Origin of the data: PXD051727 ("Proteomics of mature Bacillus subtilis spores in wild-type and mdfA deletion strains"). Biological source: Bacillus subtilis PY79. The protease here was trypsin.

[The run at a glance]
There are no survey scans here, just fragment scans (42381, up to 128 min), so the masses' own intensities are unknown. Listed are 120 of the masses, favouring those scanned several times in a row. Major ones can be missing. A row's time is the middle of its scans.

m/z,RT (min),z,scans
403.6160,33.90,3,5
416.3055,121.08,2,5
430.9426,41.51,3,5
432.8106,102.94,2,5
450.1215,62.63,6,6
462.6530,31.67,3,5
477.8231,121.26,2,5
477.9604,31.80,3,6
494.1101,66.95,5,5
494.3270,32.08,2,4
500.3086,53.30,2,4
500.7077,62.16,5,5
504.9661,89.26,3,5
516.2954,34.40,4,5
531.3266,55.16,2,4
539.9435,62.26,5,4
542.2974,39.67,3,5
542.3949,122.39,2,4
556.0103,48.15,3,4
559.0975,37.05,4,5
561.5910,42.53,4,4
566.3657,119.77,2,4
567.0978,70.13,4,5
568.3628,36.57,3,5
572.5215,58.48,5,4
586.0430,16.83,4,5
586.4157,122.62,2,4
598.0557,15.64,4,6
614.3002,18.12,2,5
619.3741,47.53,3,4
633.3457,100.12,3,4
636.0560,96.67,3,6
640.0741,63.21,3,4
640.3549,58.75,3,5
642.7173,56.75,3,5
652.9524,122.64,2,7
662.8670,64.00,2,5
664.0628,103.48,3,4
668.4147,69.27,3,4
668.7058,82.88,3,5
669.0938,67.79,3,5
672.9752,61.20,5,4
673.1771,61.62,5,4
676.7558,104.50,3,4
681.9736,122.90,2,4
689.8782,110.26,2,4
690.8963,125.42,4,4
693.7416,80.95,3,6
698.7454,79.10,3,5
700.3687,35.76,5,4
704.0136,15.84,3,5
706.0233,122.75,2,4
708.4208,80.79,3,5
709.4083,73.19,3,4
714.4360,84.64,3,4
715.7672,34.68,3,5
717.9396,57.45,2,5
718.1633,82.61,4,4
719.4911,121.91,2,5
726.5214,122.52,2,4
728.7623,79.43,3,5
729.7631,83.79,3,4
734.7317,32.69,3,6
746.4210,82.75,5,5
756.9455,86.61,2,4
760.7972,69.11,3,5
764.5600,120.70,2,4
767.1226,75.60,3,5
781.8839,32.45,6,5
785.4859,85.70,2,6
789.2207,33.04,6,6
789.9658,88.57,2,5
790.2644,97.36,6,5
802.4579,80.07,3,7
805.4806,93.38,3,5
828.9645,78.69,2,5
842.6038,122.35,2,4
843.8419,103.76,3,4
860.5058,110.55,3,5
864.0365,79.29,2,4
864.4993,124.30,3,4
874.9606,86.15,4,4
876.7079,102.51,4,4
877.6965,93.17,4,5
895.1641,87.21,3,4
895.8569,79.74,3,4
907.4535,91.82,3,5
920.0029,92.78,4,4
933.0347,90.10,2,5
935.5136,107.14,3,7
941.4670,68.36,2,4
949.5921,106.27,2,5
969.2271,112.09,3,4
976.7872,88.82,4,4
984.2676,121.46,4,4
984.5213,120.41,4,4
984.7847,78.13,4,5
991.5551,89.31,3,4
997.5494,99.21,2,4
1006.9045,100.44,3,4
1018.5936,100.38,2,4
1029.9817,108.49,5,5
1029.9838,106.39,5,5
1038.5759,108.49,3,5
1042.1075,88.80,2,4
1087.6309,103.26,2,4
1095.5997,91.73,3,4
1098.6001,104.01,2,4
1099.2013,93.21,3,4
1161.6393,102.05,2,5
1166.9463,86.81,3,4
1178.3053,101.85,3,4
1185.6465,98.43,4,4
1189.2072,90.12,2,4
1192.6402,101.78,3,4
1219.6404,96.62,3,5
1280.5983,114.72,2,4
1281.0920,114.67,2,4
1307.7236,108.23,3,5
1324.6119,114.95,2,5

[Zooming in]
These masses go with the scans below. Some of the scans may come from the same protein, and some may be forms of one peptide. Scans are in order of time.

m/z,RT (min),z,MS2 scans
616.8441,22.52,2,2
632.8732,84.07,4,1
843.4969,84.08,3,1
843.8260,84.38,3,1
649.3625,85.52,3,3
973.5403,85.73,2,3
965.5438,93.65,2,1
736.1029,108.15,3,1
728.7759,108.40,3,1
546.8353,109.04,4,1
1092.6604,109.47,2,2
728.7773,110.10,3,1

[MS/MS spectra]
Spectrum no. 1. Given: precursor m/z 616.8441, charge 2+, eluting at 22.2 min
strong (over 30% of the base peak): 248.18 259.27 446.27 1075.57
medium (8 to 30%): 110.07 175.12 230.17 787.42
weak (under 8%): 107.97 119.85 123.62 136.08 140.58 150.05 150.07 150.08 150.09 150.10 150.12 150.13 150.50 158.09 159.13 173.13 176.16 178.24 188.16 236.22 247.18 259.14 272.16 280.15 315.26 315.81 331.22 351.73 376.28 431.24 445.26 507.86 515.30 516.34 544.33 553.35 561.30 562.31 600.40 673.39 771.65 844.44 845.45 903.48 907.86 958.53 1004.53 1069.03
Interpretation: (+229.16)-TGGVQN(+0.98)GITR
Match probability: 0.99
Source protein: Dihydroxy-acid dehydratase (ilvD, P51785)
Fragment annotation: y1 (175.12); y4 (446.27); y5 (561.30); y8 (845.45); b1 (331.22); b3 (445.26); b4 (544.33); b6 (787.42); b7 (844.44); y1-NH3 (158.09); y2-NH3 (259.14); a4 (516.34); tag ion (230.17)

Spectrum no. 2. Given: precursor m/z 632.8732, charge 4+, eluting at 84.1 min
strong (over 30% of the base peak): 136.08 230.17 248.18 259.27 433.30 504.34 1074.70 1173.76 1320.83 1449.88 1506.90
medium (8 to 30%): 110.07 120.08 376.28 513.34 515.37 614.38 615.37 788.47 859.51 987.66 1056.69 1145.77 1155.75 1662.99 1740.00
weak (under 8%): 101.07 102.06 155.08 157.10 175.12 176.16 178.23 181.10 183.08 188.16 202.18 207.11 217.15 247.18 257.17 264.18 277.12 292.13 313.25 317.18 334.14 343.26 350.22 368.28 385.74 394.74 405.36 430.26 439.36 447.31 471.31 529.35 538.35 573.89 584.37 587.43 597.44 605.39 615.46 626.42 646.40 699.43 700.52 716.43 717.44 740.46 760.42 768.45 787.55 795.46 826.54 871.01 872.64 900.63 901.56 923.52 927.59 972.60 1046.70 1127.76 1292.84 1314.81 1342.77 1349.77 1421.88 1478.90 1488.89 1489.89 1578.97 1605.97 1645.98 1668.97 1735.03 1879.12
Interpretation: (+229.16)-K(+229.16)ISLSSVFEGVGAYQAGK(+229.16)
Match probability: 0.99
Source protein: Dihydroxy-acid dehydratase (ilvD, P51785)
Fragment annotation: y1 (376.28); y2 (433.30); y2^2 (217.15); y3 (504.34); y5 (795.46); y7 (923.52); b1 (587.43); b2 (700.52); b3 (787.55); b4 (900.63); b5 (987.66); b6 (1074.70); b7 (1173.76); b8 (1320.83); b9 (1449.88); b10 (1506.90); b11 (1605.97); b12 (1662.99); y4-H2O (614.38); y4-NH3 (615.37); b6-H2O (1056.69); b7-H2O (1155.75); b9-H2O^2 (716.43); b10-H2O (1488.89); b12-NH3 (1645.98); a4 (872.64); a6 (1046.70); a7 (1145.77); a8 (1292.84); a9 (1421.88); a10 (1478.90); int. GV (157.10); int. FE (277.12); int. YQ (292.13); int. FEG (334.14); imm(Q) (101.07); imm(E) (102.06); imm(F) (120.08); imm(Y) (136.08); tag ion (230.17); b10-H2O+i (1489.89)

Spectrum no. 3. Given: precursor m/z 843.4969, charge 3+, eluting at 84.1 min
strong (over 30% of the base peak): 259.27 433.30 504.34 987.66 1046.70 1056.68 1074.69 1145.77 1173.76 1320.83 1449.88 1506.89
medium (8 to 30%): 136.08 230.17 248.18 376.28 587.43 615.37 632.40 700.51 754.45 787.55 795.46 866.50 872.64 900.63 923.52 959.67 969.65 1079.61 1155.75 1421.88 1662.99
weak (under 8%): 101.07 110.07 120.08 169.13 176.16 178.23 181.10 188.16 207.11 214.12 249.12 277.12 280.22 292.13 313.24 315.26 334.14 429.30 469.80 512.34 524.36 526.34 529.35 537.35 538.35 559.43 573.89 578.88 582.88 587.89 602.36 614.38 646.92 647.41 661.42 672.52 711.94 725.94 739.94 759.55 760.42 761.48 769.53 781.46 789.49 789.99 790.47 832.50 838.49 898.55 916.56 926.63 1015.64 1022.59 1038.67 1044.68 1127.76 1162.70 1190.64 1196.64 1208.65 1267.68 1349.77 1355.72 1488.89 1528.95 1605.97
Same neutral mass as scan 2, at another charge and at about the same time. Shared peaks include scan 2's b10, b11, b12, y1, y2, y3, y5 and y7.
Interpretation: (+229.16)-K(+229.16)ISLSSVFEGVGAYQAGK(+229.16)
Match probability: 0.99
Source protein: Dihydroxy-acid dehydratase (ilvD, P51785)
Fragment annotation: y1 (376.28); y2 (433.30); y3 (504.34); y4 (632.40); y5 (795.46); y6 (866.50); y7 (923.52); y8 (1022.59); y9 (1079.61); y10 (1208.65); y11 (1355.72); b1 (587.43); b2 (700.51); b3 (787.55); b4 (900.63); b5 (987.66); b6 (1074.69); b7 (1173.76); b8 (1320.83); b9 (1449.88); b10 (1506.89); b11 (1605.97); b12 (1662.99); y4-H2O (614.38); y4-NH3 (615.37); y10-H2O (1190.64); b3-H2O (769.53); b5-H2O (969.65); b6-H2O (1056.68); b7-H2O (1155.75); b10-H2O (1488.89); a1 (559.43); a2 (672.52); a3 (759.55); a4 (872.64); a5 (959.67); a6 (1046.70); a7 (1145.77); a9 (1421.88); int. GVG (214.12); int. FE-CO (249.12); int. FE (277.12); int. YQ (292.13); int. FEG (334.14); imm(Q) (101.07); imm(F) (120.08); imm(Y) (136.08); tag ion (230.17)

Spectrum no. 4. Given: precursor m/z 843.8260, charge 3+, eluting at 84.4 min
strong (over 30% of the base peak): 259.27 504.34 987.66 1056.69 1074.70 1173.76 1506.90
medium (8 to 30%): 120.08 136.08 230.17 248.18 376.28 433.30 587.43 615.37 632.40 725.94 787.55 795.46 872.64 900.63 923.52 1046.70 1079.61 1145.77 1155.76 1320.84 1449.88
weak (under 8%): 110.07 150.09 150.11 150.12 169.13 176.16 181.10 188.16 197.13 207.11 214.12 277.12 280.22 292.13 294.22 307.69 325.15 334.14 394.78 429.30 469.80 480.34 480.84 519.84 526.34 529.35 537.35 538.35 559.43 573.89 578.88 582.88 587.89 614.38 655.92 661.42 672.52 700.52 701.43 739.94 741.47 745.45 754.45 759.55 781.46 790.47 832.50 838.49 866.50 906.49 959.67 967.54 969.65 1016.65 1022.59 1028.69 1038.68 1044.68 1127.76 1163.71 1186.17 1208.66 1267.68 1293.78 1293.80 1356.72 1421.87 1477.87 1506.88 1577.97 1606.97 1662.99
Interpretation: (+229.16)-K(+229.16)ISLSSVFEGVGAYQAGK(+229.16) via the M+1 peak
Match probability: 0.99
Source protein: Dihydroxy-acid dehydratase (ilvD, P51785)
Fragment annotation: y1 (376.28); y2 (433.30); y3 (504.34); y4 (632.40); y5 (795.46); y6 (866.50); y7 (923.52); y8 (1022.59); y9 (1079.61); y10 (1208.66); b1 (587.43); b1^2 (294.22); b2 (700.52); b3 (787.55); b4 (900.63); b5 (987.66); b6 (1074.70); b7 (1173.76); b8 (1320.84); b9 (1449.88); b10 (1506.90); b12 (1662.99); y4-H2O (614.38); y4-NH3 (615.37); y7-NH3 (906.49); b5-H2O (969.65); b6-H2O (1056.69); b7-H2O (1155.76); a1 (559.43); a2 (672.52); a3 (759.55); a4 (872.64); a5 (959.67); a6 (1046.70); a7 (1145.77); int. GVG (214.12); int. FE (277.12); int. YQ (292.13); int. FEG (334.14); imm(F) (120.08); imm(Y) (136.08); tag ion (230.17)

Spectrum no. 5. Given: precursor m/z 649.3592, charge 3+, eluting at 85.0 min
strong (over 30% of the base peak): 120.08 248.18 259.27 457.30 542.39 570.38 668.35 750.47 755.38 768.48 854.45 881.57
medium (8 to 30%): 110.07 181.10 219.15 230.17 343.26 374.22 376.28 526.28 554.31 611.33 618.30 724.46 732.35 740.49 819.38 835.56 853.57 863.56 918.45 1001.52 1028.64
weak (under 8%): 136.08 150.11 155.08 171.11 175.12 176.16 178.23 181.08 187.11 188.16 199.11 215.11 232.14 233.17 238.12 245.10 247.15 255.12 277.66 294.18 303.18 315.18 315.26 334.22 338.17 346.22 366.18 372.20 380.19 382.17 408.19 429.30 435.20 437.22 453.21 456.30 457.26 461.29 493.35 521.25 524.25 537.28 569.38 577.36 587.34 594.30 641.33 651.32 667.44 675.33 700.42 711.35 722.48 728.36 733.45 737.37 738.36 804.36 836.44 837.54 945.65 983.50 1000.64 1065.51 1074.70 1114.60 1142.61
Interpretation: (+229.16)-INIPTIFVSGGPM(+15.99)AAGR
Match probability: 0.99
Source protein: Dihydroxy-acid dehydratase (ilvD, P51785)
Fragment annotation: y1 (175.12); y2 (232.14); y3 (303.18); y4 (374.22); y5 (521.25); y6 (618.30); y7 (675.33); y7^2 (338.17); y8 (732.35); y9 (819.38); y10 (918.45); y11 (1065.51); b1 (343.26); b2 (457.30); b3 (570.38); b4 (667.44); b5 (768.48); b6 (881.57); b7 (1028.64); y2-NH3 (215.11); y5-CH4SO (457.26); y6-CH4SO (554.31); y7-CH4SO (611.33); y8-CH4SO (668.35); y9-CH4SO (755.38); y10-CH4SO (854.45); y11-CH4SO (1001.52); y12-CH4SO (1114.60); b5-H2O (750.47); b6-H2O (863.56); a1 (315.26); a2 (429.30); a3 (542.39); a5 (740.49); a6 (853.57); a7 (1000.64); int. GP (155.08); int. PT-CO (171.11); int. PT-H2O (181.10); int. VS (187.11); int. PT (199.11); int. FV-CO (219.15); int. PM(+15.99) (245.10); int. FV (247.15); imm(F) (120.08); tag ion (230.17)

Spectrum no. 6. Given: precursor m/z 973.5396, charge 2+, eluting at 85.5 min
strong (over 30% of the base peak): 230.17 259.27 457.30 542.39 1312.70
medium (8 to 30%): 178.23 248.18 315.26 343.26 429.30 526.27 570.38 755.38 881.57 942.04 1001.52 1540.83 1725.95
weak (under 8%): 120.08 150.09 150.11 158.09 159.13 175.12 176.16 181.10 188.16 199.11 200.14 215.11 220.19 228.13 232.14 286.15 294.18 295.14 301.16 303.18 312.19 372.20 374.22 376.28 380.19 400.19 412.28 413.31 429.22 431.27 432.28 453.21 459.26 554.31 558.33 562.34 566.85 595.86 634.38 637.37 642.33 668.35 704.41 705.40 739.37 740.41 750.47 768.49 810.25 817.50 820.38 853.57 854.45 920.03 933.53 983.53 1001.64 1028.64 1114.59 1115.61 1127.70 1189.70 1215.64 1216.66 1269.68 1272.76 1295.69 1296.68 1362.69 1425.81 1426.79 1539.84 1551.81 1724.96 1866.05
The same neutral mass as scan 5, in a different charge state and at about the same time. Shared peaks include scan 5's b3, b5, b6, b7, y1, y2, y3 and y4.
Interpretation: (+229.16)-INIPTIFVSGGPM(+15.99)AAGR
Match probability: 0.99
Source protein: Dihydroxy-acid dehydratase (ilvD, P51785)
Fragment annotation: y1 (175.12); y2 (232.14); y3 (303.18); y4 (374.22); b1 (343.26); b2 (457.30); b3 (570.38); b5 (768.49); b6 (881.57); b7 (1028.64); b8 (1127.70); y1-NH3 (158.09); y2-NH3 (215.11); y3-NH3 (286.15); y6-CH4SO (554.31); y8-CH4SO (668.35); y9-CH4SO (755.38); y10-CH4SO (854.45); y11-CH4SO (1001.52); y14-CH4SO (1312.70); b5-H2O (750.47); a1 (315.26); a2 (429.30); a3 (542.39); a6 (853.57); int. IPT-H2O (294.18); int. IPT (312.19); int. PTIF (459.26); int. PTIFV (558.33); imm(F) (120.08); tag ion (230.17)

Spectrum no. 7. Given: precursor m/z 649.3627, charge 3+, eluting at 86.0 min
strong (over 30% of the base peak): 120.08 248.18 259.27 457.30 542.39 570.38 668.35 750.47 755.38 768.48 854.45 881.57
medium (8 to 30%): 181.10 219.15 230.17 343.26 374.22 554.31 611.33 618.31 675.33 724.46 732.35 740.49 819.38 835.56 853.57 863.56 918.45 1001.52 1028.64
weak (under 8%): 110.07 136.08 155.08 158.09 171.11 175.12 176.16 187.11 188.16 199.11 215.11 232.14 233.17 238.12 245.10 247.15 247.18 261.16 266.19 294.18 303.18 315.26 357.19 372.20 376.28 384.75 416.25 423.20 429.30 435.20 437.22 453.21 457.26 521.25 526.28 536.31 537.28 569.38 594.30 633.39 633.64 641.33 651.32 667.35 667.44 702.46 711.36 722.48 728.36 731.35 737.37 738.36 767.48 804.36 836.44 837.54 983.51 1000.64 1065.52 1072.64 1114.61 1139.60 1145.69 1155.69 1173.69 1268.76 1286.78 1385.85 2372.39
The same neutral mass as scan 6, at another charge. Shared peaks include scan 6's b3, b5, b6, b7, y1, y2, y3 and y4.
Interpretation: (+229.16)-INIPTIFVSGGPM(+15.99)AAGR
Match probability: 0.99
Source protein: Dihydroxy-acid dehydratase (ilvD, P51785)
Fragment annotation: y1 (175.12); y2 (232.14); y3 (303.18); y4 (374.22); y5 (521.25); y6 (618.31); y7 (675.33); y8 (732.35); y9 (819.38); y10 (918.45); y11 (1065.52); b1 (343.26); b2 (457.30); b3 (570.38); b4 (667.44); b5 (768.48); b6 (881.57); b7 (1028.64); y1-NH3 (158.09); y2-NH3 (215.11); y4-NH3 (357.19); y5-CH4SO (457.26); y6-CH4SO (554.31); y7-CH4SO (611.33); y8-CH4SO (668.35); y9-CH4SO (755.38); y10-CH4SO (854.45); y11-CH4SO (1001.52); y12-CH4SO (1114.61); b5-H2O (750.47); b6-H2O (863.56); a1 (315.26); a2 (429.30); a3 (542.39); a5 (740.49); a6 (853.57); a7 (1000.64); int. GP (155.08); int. PT-CO (171.11); int. PT-H2O (181.10); int. VS (187.11); int. PT (199.11); int. FV-CO (219.15); int. IF-CO (233.17); int. PM(+15.99) (245.10); int. FV (247.15); int. IF (261.16); imm(F) (120.08); tag ion (230.17)

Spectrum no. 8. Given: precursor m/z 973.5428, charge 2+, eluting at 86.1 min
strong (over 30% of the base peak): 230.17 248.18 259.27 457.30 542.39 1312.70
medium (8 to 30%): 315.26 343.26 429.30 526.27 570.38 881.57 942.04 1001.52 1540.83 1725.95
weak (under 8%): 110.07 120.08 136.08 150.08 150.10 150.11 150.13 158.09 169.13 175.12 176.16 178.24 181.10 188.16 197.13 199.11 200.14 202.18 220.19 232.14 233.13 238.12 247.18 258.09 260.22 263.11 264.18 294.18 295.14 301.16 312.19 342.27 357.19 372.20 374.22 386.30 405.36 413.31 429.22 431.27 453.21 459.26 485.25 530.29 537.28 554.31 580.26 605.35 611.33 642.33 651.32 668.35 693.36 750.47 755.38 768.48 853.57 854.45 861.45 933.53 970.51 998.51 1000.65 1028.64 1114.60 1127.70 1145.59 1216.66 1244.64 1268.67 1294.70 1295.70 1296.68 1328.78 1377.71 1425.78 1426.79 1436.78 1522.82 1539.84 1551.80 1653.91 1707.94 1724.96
Same neutral mass as scan 7, at another charge and at about the same time. Shared peaks include that scan's b2, b3, b5, b6, b7, y1, y2 and y4.
Interpretation: (+229.16)-INIPTIFVSGGPM(+15.99)AAGR
Match probability: 0.99
Source protein: Dihydroxy-acid dehydratase (ilvD, P51785)
Fragment annotation: y1 (175.12); y2 (232.14); y4 (374.22); b1 (343.26); b2 (457.30); b3 (570.38); b5 (768.48); b6 (881.57); b7 (1028.64); b8 (1127.70); b11 (1328.78); y1-NH3 (158.09); y4-NH3 (357.19); y6-CH4SO (554.31); y7-CH4SO (611.33); y8-CH4SO (668.35); y9-CH4SO (755.38); y10-CH4SO (854.45); y11-CH4SO (1001.52); y12-CH4SO (1114.60); y14-CH4SO (1312.70); y15-CH4SO (1425.78); y16-CH4SO (1539.84); b5-H2O (750.47); a1 (315.26); a2 (429.30); a3 (542.39); a6 (853.57); a7 (1000.65); int. IPT-H2O (294.18); int. IPT (312.19); int. PTIF (459.26); imm(F) (120.08); tag ion (230.17); y15-CH4SO+i (1426.79)

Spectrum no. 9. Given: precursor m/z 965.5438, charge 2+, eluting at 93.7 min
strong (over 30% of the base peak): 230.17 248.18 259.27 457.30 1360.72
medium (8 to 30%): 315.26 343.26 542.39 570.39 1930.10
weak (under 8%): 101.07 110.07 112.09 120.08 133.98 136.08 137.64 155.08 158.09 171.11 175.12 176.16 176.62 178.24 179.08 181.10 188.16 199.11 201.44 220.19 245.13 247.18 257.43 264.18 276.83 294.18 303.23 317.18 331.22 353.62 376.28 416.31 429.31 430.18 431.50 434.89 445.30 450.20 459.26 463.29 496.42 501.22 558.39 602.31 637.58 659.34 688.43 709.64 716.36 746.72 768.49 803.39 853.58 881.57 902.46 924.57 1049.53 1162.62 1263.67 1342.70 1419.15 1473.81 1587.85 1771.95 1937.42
Relative to scan 5, the neutral mass is about 15.98 Da lighter. Recurring here: scan 5's b1, b2, b3, b5, b6 and y1. Moved by the same mass: that scan's y6 to 602.31, y7 to 659.34, y8 to 716.36, y9 to 803.39, y10 to 902.46.
Interpretation: (+229.16)-INIPTIFVSGGPMAAGR
Match probability: 0.99
Source protein: Dihydroxy-acid dehydratase (ilvD, P51785)
Fragment annotation: y1 (175.12); y6 (602.31); y7 (659.34); y8 (716.36); y9 (803.39); y10 (902.46); y11 (1049.53); y12 (1162.62); y13 (1263.67); y14 (1360.72); y15 (1473.81); y16 (1587.85); b1 (343.26); b2 (457.30); b3 (570.39); b5 (768.49); b6 (881.57); y1-NH3 (158.09); y14-H2O (1342.70); a1 (315.26); a2 (429.31); a3 (542.39); a6 (853.58); p (1930.10); int. PTIF (459.26); imm(R-NH3) (112.09); imm(F) (120.08); tag ion (230.17)

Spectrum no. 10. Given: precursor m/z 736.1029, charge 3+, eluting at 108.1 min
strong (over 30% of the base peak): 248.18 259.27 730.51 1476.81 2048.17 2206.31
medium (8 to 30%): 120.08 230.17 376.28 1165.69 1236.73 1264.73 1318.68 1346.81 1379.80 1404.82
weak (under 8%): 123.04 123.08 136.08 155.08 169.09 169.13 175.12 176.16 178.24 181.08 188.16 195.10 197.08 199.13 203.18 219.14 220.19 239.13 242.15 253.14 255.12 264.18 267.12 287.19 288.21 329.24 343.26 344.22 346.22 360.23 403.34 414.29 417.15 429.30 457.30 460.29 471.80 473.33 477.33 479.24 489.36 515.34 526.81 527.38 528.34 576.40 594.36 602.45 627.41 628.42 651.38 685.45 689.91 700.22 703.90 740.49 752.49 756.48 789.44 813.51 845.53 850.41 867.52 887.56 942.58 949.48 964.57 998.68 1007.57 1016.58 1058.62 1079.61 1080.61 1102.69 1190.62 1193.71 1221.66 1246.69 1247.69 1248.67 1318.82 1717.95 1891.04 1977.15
Interpretation: unidentified

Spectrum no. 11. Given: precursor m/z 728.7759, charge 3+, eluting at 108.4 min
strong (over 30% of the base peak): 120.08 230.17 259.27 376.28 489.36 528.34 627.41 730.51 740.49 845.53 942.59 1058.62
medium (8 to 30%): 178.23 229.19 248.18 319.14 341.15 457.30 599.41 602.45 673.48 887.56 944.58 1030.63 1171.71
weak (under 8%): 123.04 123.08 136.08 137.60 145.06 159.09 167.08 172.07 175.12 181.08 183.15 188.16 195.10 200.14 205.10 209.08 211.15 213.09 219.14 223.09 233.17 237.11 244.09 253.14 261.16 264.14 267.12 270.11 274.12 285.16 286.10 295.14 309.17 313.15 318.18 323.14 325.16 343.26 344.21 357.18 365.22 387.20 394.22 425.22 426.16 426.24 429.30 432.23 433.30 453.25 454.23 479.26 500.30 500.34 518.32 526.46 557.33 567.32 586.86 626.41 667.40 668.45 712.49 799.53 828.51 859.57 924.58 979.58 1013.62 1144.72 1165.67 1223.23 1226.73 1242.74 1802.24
Interpretation: (+229.16)-GGLAVLFGNLAPDGAIIK(+229.16)
Match probability: 0.99
Source protein: Dihydroxy-acid dehydratase (ilvD, P51785)
Fragment annotation: y1 (376.28); y2 (489.36); y3 (602.45); y4 (673.48); y5 (730.51); y6 (845.53); y7 (942.59); y8 (1013.62); b2 (344.21); b3 (457.30); b4 (528.34); b5 (627.41); b6 (740.49); b7 (887.56); b8 (944.58); b9 (1058.62); b10 (1171.71); b11 (1242.74); y6-NH3 (828.51); y7-H2O (924.58); a3 (429.30); a4 (500.34); a5 (599.41); a6 (712.49); a7 (859.57); a9 (1030.63); int. GN (172.07); int. FG (205.10); int. PD (213.09); int. LF-CO (233.17); int. DGA (244.09); int. LF (261.16); int. PDG (270.11); int. GNL (285.16); int. LFG (318.18); int. FGN (319.14); int. APDG (341.15); int. DGAI (357.18); int. LFGN (432.23); int. PDGAI (454.23); int. PDGAII (567.32); imm(F) (120.08); tag ion (230.17)

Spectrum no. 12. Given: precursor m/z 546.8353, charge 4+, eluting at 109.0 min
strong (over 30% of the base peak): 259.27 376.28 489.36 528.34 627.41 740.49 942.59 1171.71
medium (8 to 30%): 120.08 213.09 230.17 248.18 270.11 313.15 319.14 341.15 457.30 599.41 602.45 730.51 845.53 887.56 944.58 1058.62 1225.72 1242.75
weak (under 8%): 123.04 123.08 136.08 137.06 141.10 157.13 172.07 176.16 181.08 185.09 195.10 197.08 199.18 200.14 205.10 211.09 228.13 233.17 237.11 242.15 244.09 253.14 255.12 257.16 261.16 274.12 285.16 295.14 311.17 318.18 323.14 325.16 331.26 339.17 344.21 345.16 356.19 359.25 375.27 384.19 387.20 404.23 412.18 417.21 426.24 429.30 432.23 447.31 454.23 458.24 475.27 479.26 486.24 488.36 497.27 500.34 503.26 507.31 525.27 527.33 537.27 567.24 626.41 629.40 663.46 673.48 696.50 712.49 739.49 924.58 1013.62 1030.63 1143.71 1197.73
Same neutral mass as scan 11, at another charge. Recurring here: that scan's y1, y2, y3, y4, y5, y6, y7 and y8.
Interpretation: (+229.16)-GGLAVLFGNLAPDGAIIK(+229.16)
Match probability: 0.99
Source protein: Dihydroxy-acid dehydratase (ilvD, P51785)
Fragment annotation: y1 (376.28); y2 (489.36); y3 (602.45); y4 (673.48); y5 (730.51); y6 (845.53); y7 (942.59); y8 (1013.62); y8^2 (507.31); b2 (344.21); b3 (457.30); b4 (528.34); b5 (627.41); b6 (740.49); b7 (887.56); b8 (944.58); b9 (1058.62); b10 (1171.71); b11 (1242.75); y1-NH3 (359.25); y7-H2O (924.58); b11-NH3 (1225.72); a3 (429.30); a4 (500.34); a5 (599.41); a6 (712.49); a9 (1030.63); a10 (1143.71); int. GN (172.07); int. PD-CO (185.09); int. NL-CO (200.14); int. FG (205.10); int. PD (213.09); int. NL (228.13); int. LF-CO (233.17); int. GLA (242.15); int. DGA (244.09); int. LF (261.16); int. PDG (270.11); int. GNL (285.16); int. LFG (318.18); int. FGN (319.14); int. APDG (341.15); int. GNLA (356.19); int. LFGN (432.23); int. PDGAI (454.23); imm(F) (120.08); tag ion (230.17)

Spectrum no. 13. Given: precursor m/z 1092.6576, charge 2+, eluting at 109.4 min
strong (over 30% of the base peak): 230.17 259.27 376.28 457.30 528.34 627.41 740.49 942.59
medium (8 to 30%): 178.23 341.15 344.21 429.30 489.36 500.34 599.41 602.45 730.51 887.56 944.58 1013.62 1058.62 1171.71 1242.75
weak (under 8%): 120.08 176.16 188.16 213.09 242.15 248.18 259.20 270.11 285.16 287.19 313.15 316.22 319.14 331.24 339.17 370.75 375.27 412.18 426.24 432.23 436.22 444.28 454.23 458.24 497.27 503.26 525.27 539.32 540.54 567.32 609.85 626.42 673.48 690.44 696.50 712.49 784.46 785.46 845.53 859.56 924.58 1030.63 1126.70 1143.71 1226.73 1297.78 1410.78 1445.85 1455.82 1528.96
The same neutral mass as scan 11, in a different charge state. The peaks in common include that scan's y1, y2, y3, y4, y5, y6, y7 and y8.
Interpretation: (+229.16)-GGLAVLFGNLAPDGAIIK(+229.16)
Match probability: 0.99
Source protein: Dihydroxy-acid dehydratase (ilvD, P51785)
Fragment annotation: y1 (376.28); y2 (489.36); y3 (602.45); y4 (673.48); y5 (730.51); y6 (845.53); y7 (942.59); y8 (1013.62); y9 (1126.70); y11 (1297.78); b1 (287.19); b2 (344.21); b3 (457.30); b4 (528.34); b5 (627.41); b6 (740.49); b7 (887.56); b8 (944.58); b9 (1058.62); b10 (1171.71); b11 (1242.75); y7-H2O (924.58); a1 (259.20); a2 (316.22); a3 (429.30); a4 (500.34); a5 (599.41); a6 (712.49); a7 (859.56); a9 (1030.63); a10 (1143.71); int. PD (213.09); int. GLA (242.15); int. PDG (270.11); int. GNL (285.16); int. FGN (319.14); int. APDG (341.15); int. LFGN (432.23); int. PDGAI (454.23); int. PDGAII (567.32); imm(F) (120.08); tag ion (230.17)

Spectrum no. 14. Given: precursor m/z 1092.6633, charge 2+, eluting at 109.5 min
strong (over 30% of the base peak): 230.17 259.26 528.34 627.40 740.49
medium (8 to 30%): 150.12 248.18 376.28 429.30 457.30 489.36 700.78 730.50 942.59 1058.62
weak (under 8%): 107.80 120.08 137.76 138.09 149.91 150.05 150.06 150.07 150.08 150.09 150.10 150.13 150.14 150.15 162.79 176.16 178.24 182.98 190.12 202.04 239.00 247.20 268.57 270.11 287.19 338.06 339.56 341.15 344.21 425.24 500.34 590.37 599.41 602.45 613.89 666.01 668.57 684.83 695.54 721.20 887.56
The same neutral mass as scan 12, in a different charge state and at about the same time. Shared peaks include that scan's b6, b7, b9, y1, y2, y3, y5 and y7.
Interpretation: (+229.16)-GGLAVLFGNLAPDGAIIK(+229.16)
Match probability: 0.99
Source protein: Dihydroxy-acid dehydratase (ilvD, P51785)
Fragment annotation: y1 (376.28); y2 (489.36); y3 (602.45); y5 (730.50); y7 (942.59); b1 (287.19); b2 (344.21); b3 (457.30); b4 (528.34); b5 (627.40); b6 (740.49); b7 (887.56); b9 (1058.62); a3 (429.30); a4 (500.34); a5 (599.41); int. PDG (270.11); int. APDG (341.15); imm(F) (120.08); tag ion (230.17)

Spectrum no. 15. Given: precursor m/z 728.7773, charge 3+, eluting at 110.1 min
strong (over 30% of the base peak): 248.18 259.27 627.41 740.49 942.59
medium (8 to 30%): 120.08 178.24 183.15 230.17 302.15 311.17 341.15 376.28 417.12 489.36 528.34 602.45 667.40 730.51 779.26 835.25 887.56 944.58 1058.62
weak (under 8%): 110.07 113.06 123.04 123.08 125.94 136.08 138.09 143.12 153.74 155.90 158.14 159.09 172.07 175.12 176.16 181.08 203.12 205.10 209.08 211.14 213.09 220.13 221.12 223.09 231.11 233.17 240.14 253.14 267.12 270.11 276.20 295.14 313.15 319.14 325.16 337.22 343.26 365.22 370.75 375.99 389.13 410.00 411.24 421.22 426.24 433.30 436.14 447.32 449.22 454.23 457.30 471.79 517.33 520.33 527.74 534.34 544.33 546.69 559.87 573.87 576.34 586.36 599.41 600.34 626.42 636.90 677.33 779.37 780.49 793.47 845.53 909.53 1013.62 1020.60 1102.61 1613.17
Same neutral mass as scan 14, in a different charge state. Shared peaks include that scan's b6, b7, b9, y1, y2, y3, y5 and y7.
Interpretation: (+229.16)-GGLAVLFGNLAPDGAIIK(+229.16)
Match probability: 0.99
Source protein: Dihydroxy-acid dehydratase (ilvD, P51785)
Fragment annotation: y1 (376.28); y2 (489.36); y3 (602.45); y5 (730.51); y6 (845.53); y7 (942.59); y8 (1013.62); b3 (457.30); b4 (528.34); b5 (627.41); b6 (740.49); b7 (887.56); b8 (944.58); b9 (1058.62); a5 (599.41); int. PDG (270.11); int. FGN (319.14); int. APDG (341.15); int. PDGAI (454.23); imm(F) (120.08); tag ion (230.17)

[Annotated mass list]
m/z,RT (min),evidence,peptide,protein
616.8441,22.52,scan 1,(+229.16)-TGGVQN(+0.98)GITR,ilvD
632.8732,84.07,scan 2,(+229.16)-K(+229.16)ISLSSVFEGVGAYQAGK(+229.16),ilvD
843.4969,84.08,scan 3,(+229.16)-K(+229.16)ISLSSVFEGVGAYQAGK(+229.16),ilvD
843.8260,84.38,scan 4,(+229.16)-K(+229.16)ISLSSVFEGVGAYQAGK(+229.16) via the M+1 peak,ilvD
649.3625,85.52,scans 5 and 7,(+229.16)-INIPTIFVSGGPM(+15.99)AAGR,ilvD
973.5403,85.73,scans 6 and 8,(+229.16)-INIPTIFVSGGPM(+15.99)AAGR,ilvD
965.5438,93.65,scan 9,(+229.16)-INIPTIFVSGGPMAAGR,ilvD
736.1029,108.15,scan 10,no label,-
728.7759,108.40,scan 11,(+229.16)-GGLAVLFGNLAPDGAIIK(+229.16),ilvD
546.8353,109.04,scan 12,(+229.16)-GGLAVLFGNLAPDGAIIK(+229.16),ilvD
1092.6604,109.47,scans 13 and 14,(+229.16)-GGLAVLFGNLAPDGAIIK(+229.16),ilvD
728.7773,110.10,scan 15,(+229.16)-GGLAVLFGNLAPDGAIIK(+229.16),ilvD

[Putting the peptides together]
- Scans 1, 2, 3, 4, 5, 6, 7, 8, 9, 11, 12, 13, 14 and 15: 4 peptides of Dihydroxy-acid dehydratase (ilvD, P51785). These scans cover residues 136-152, 158-175 and 376-403 of its 558 residues.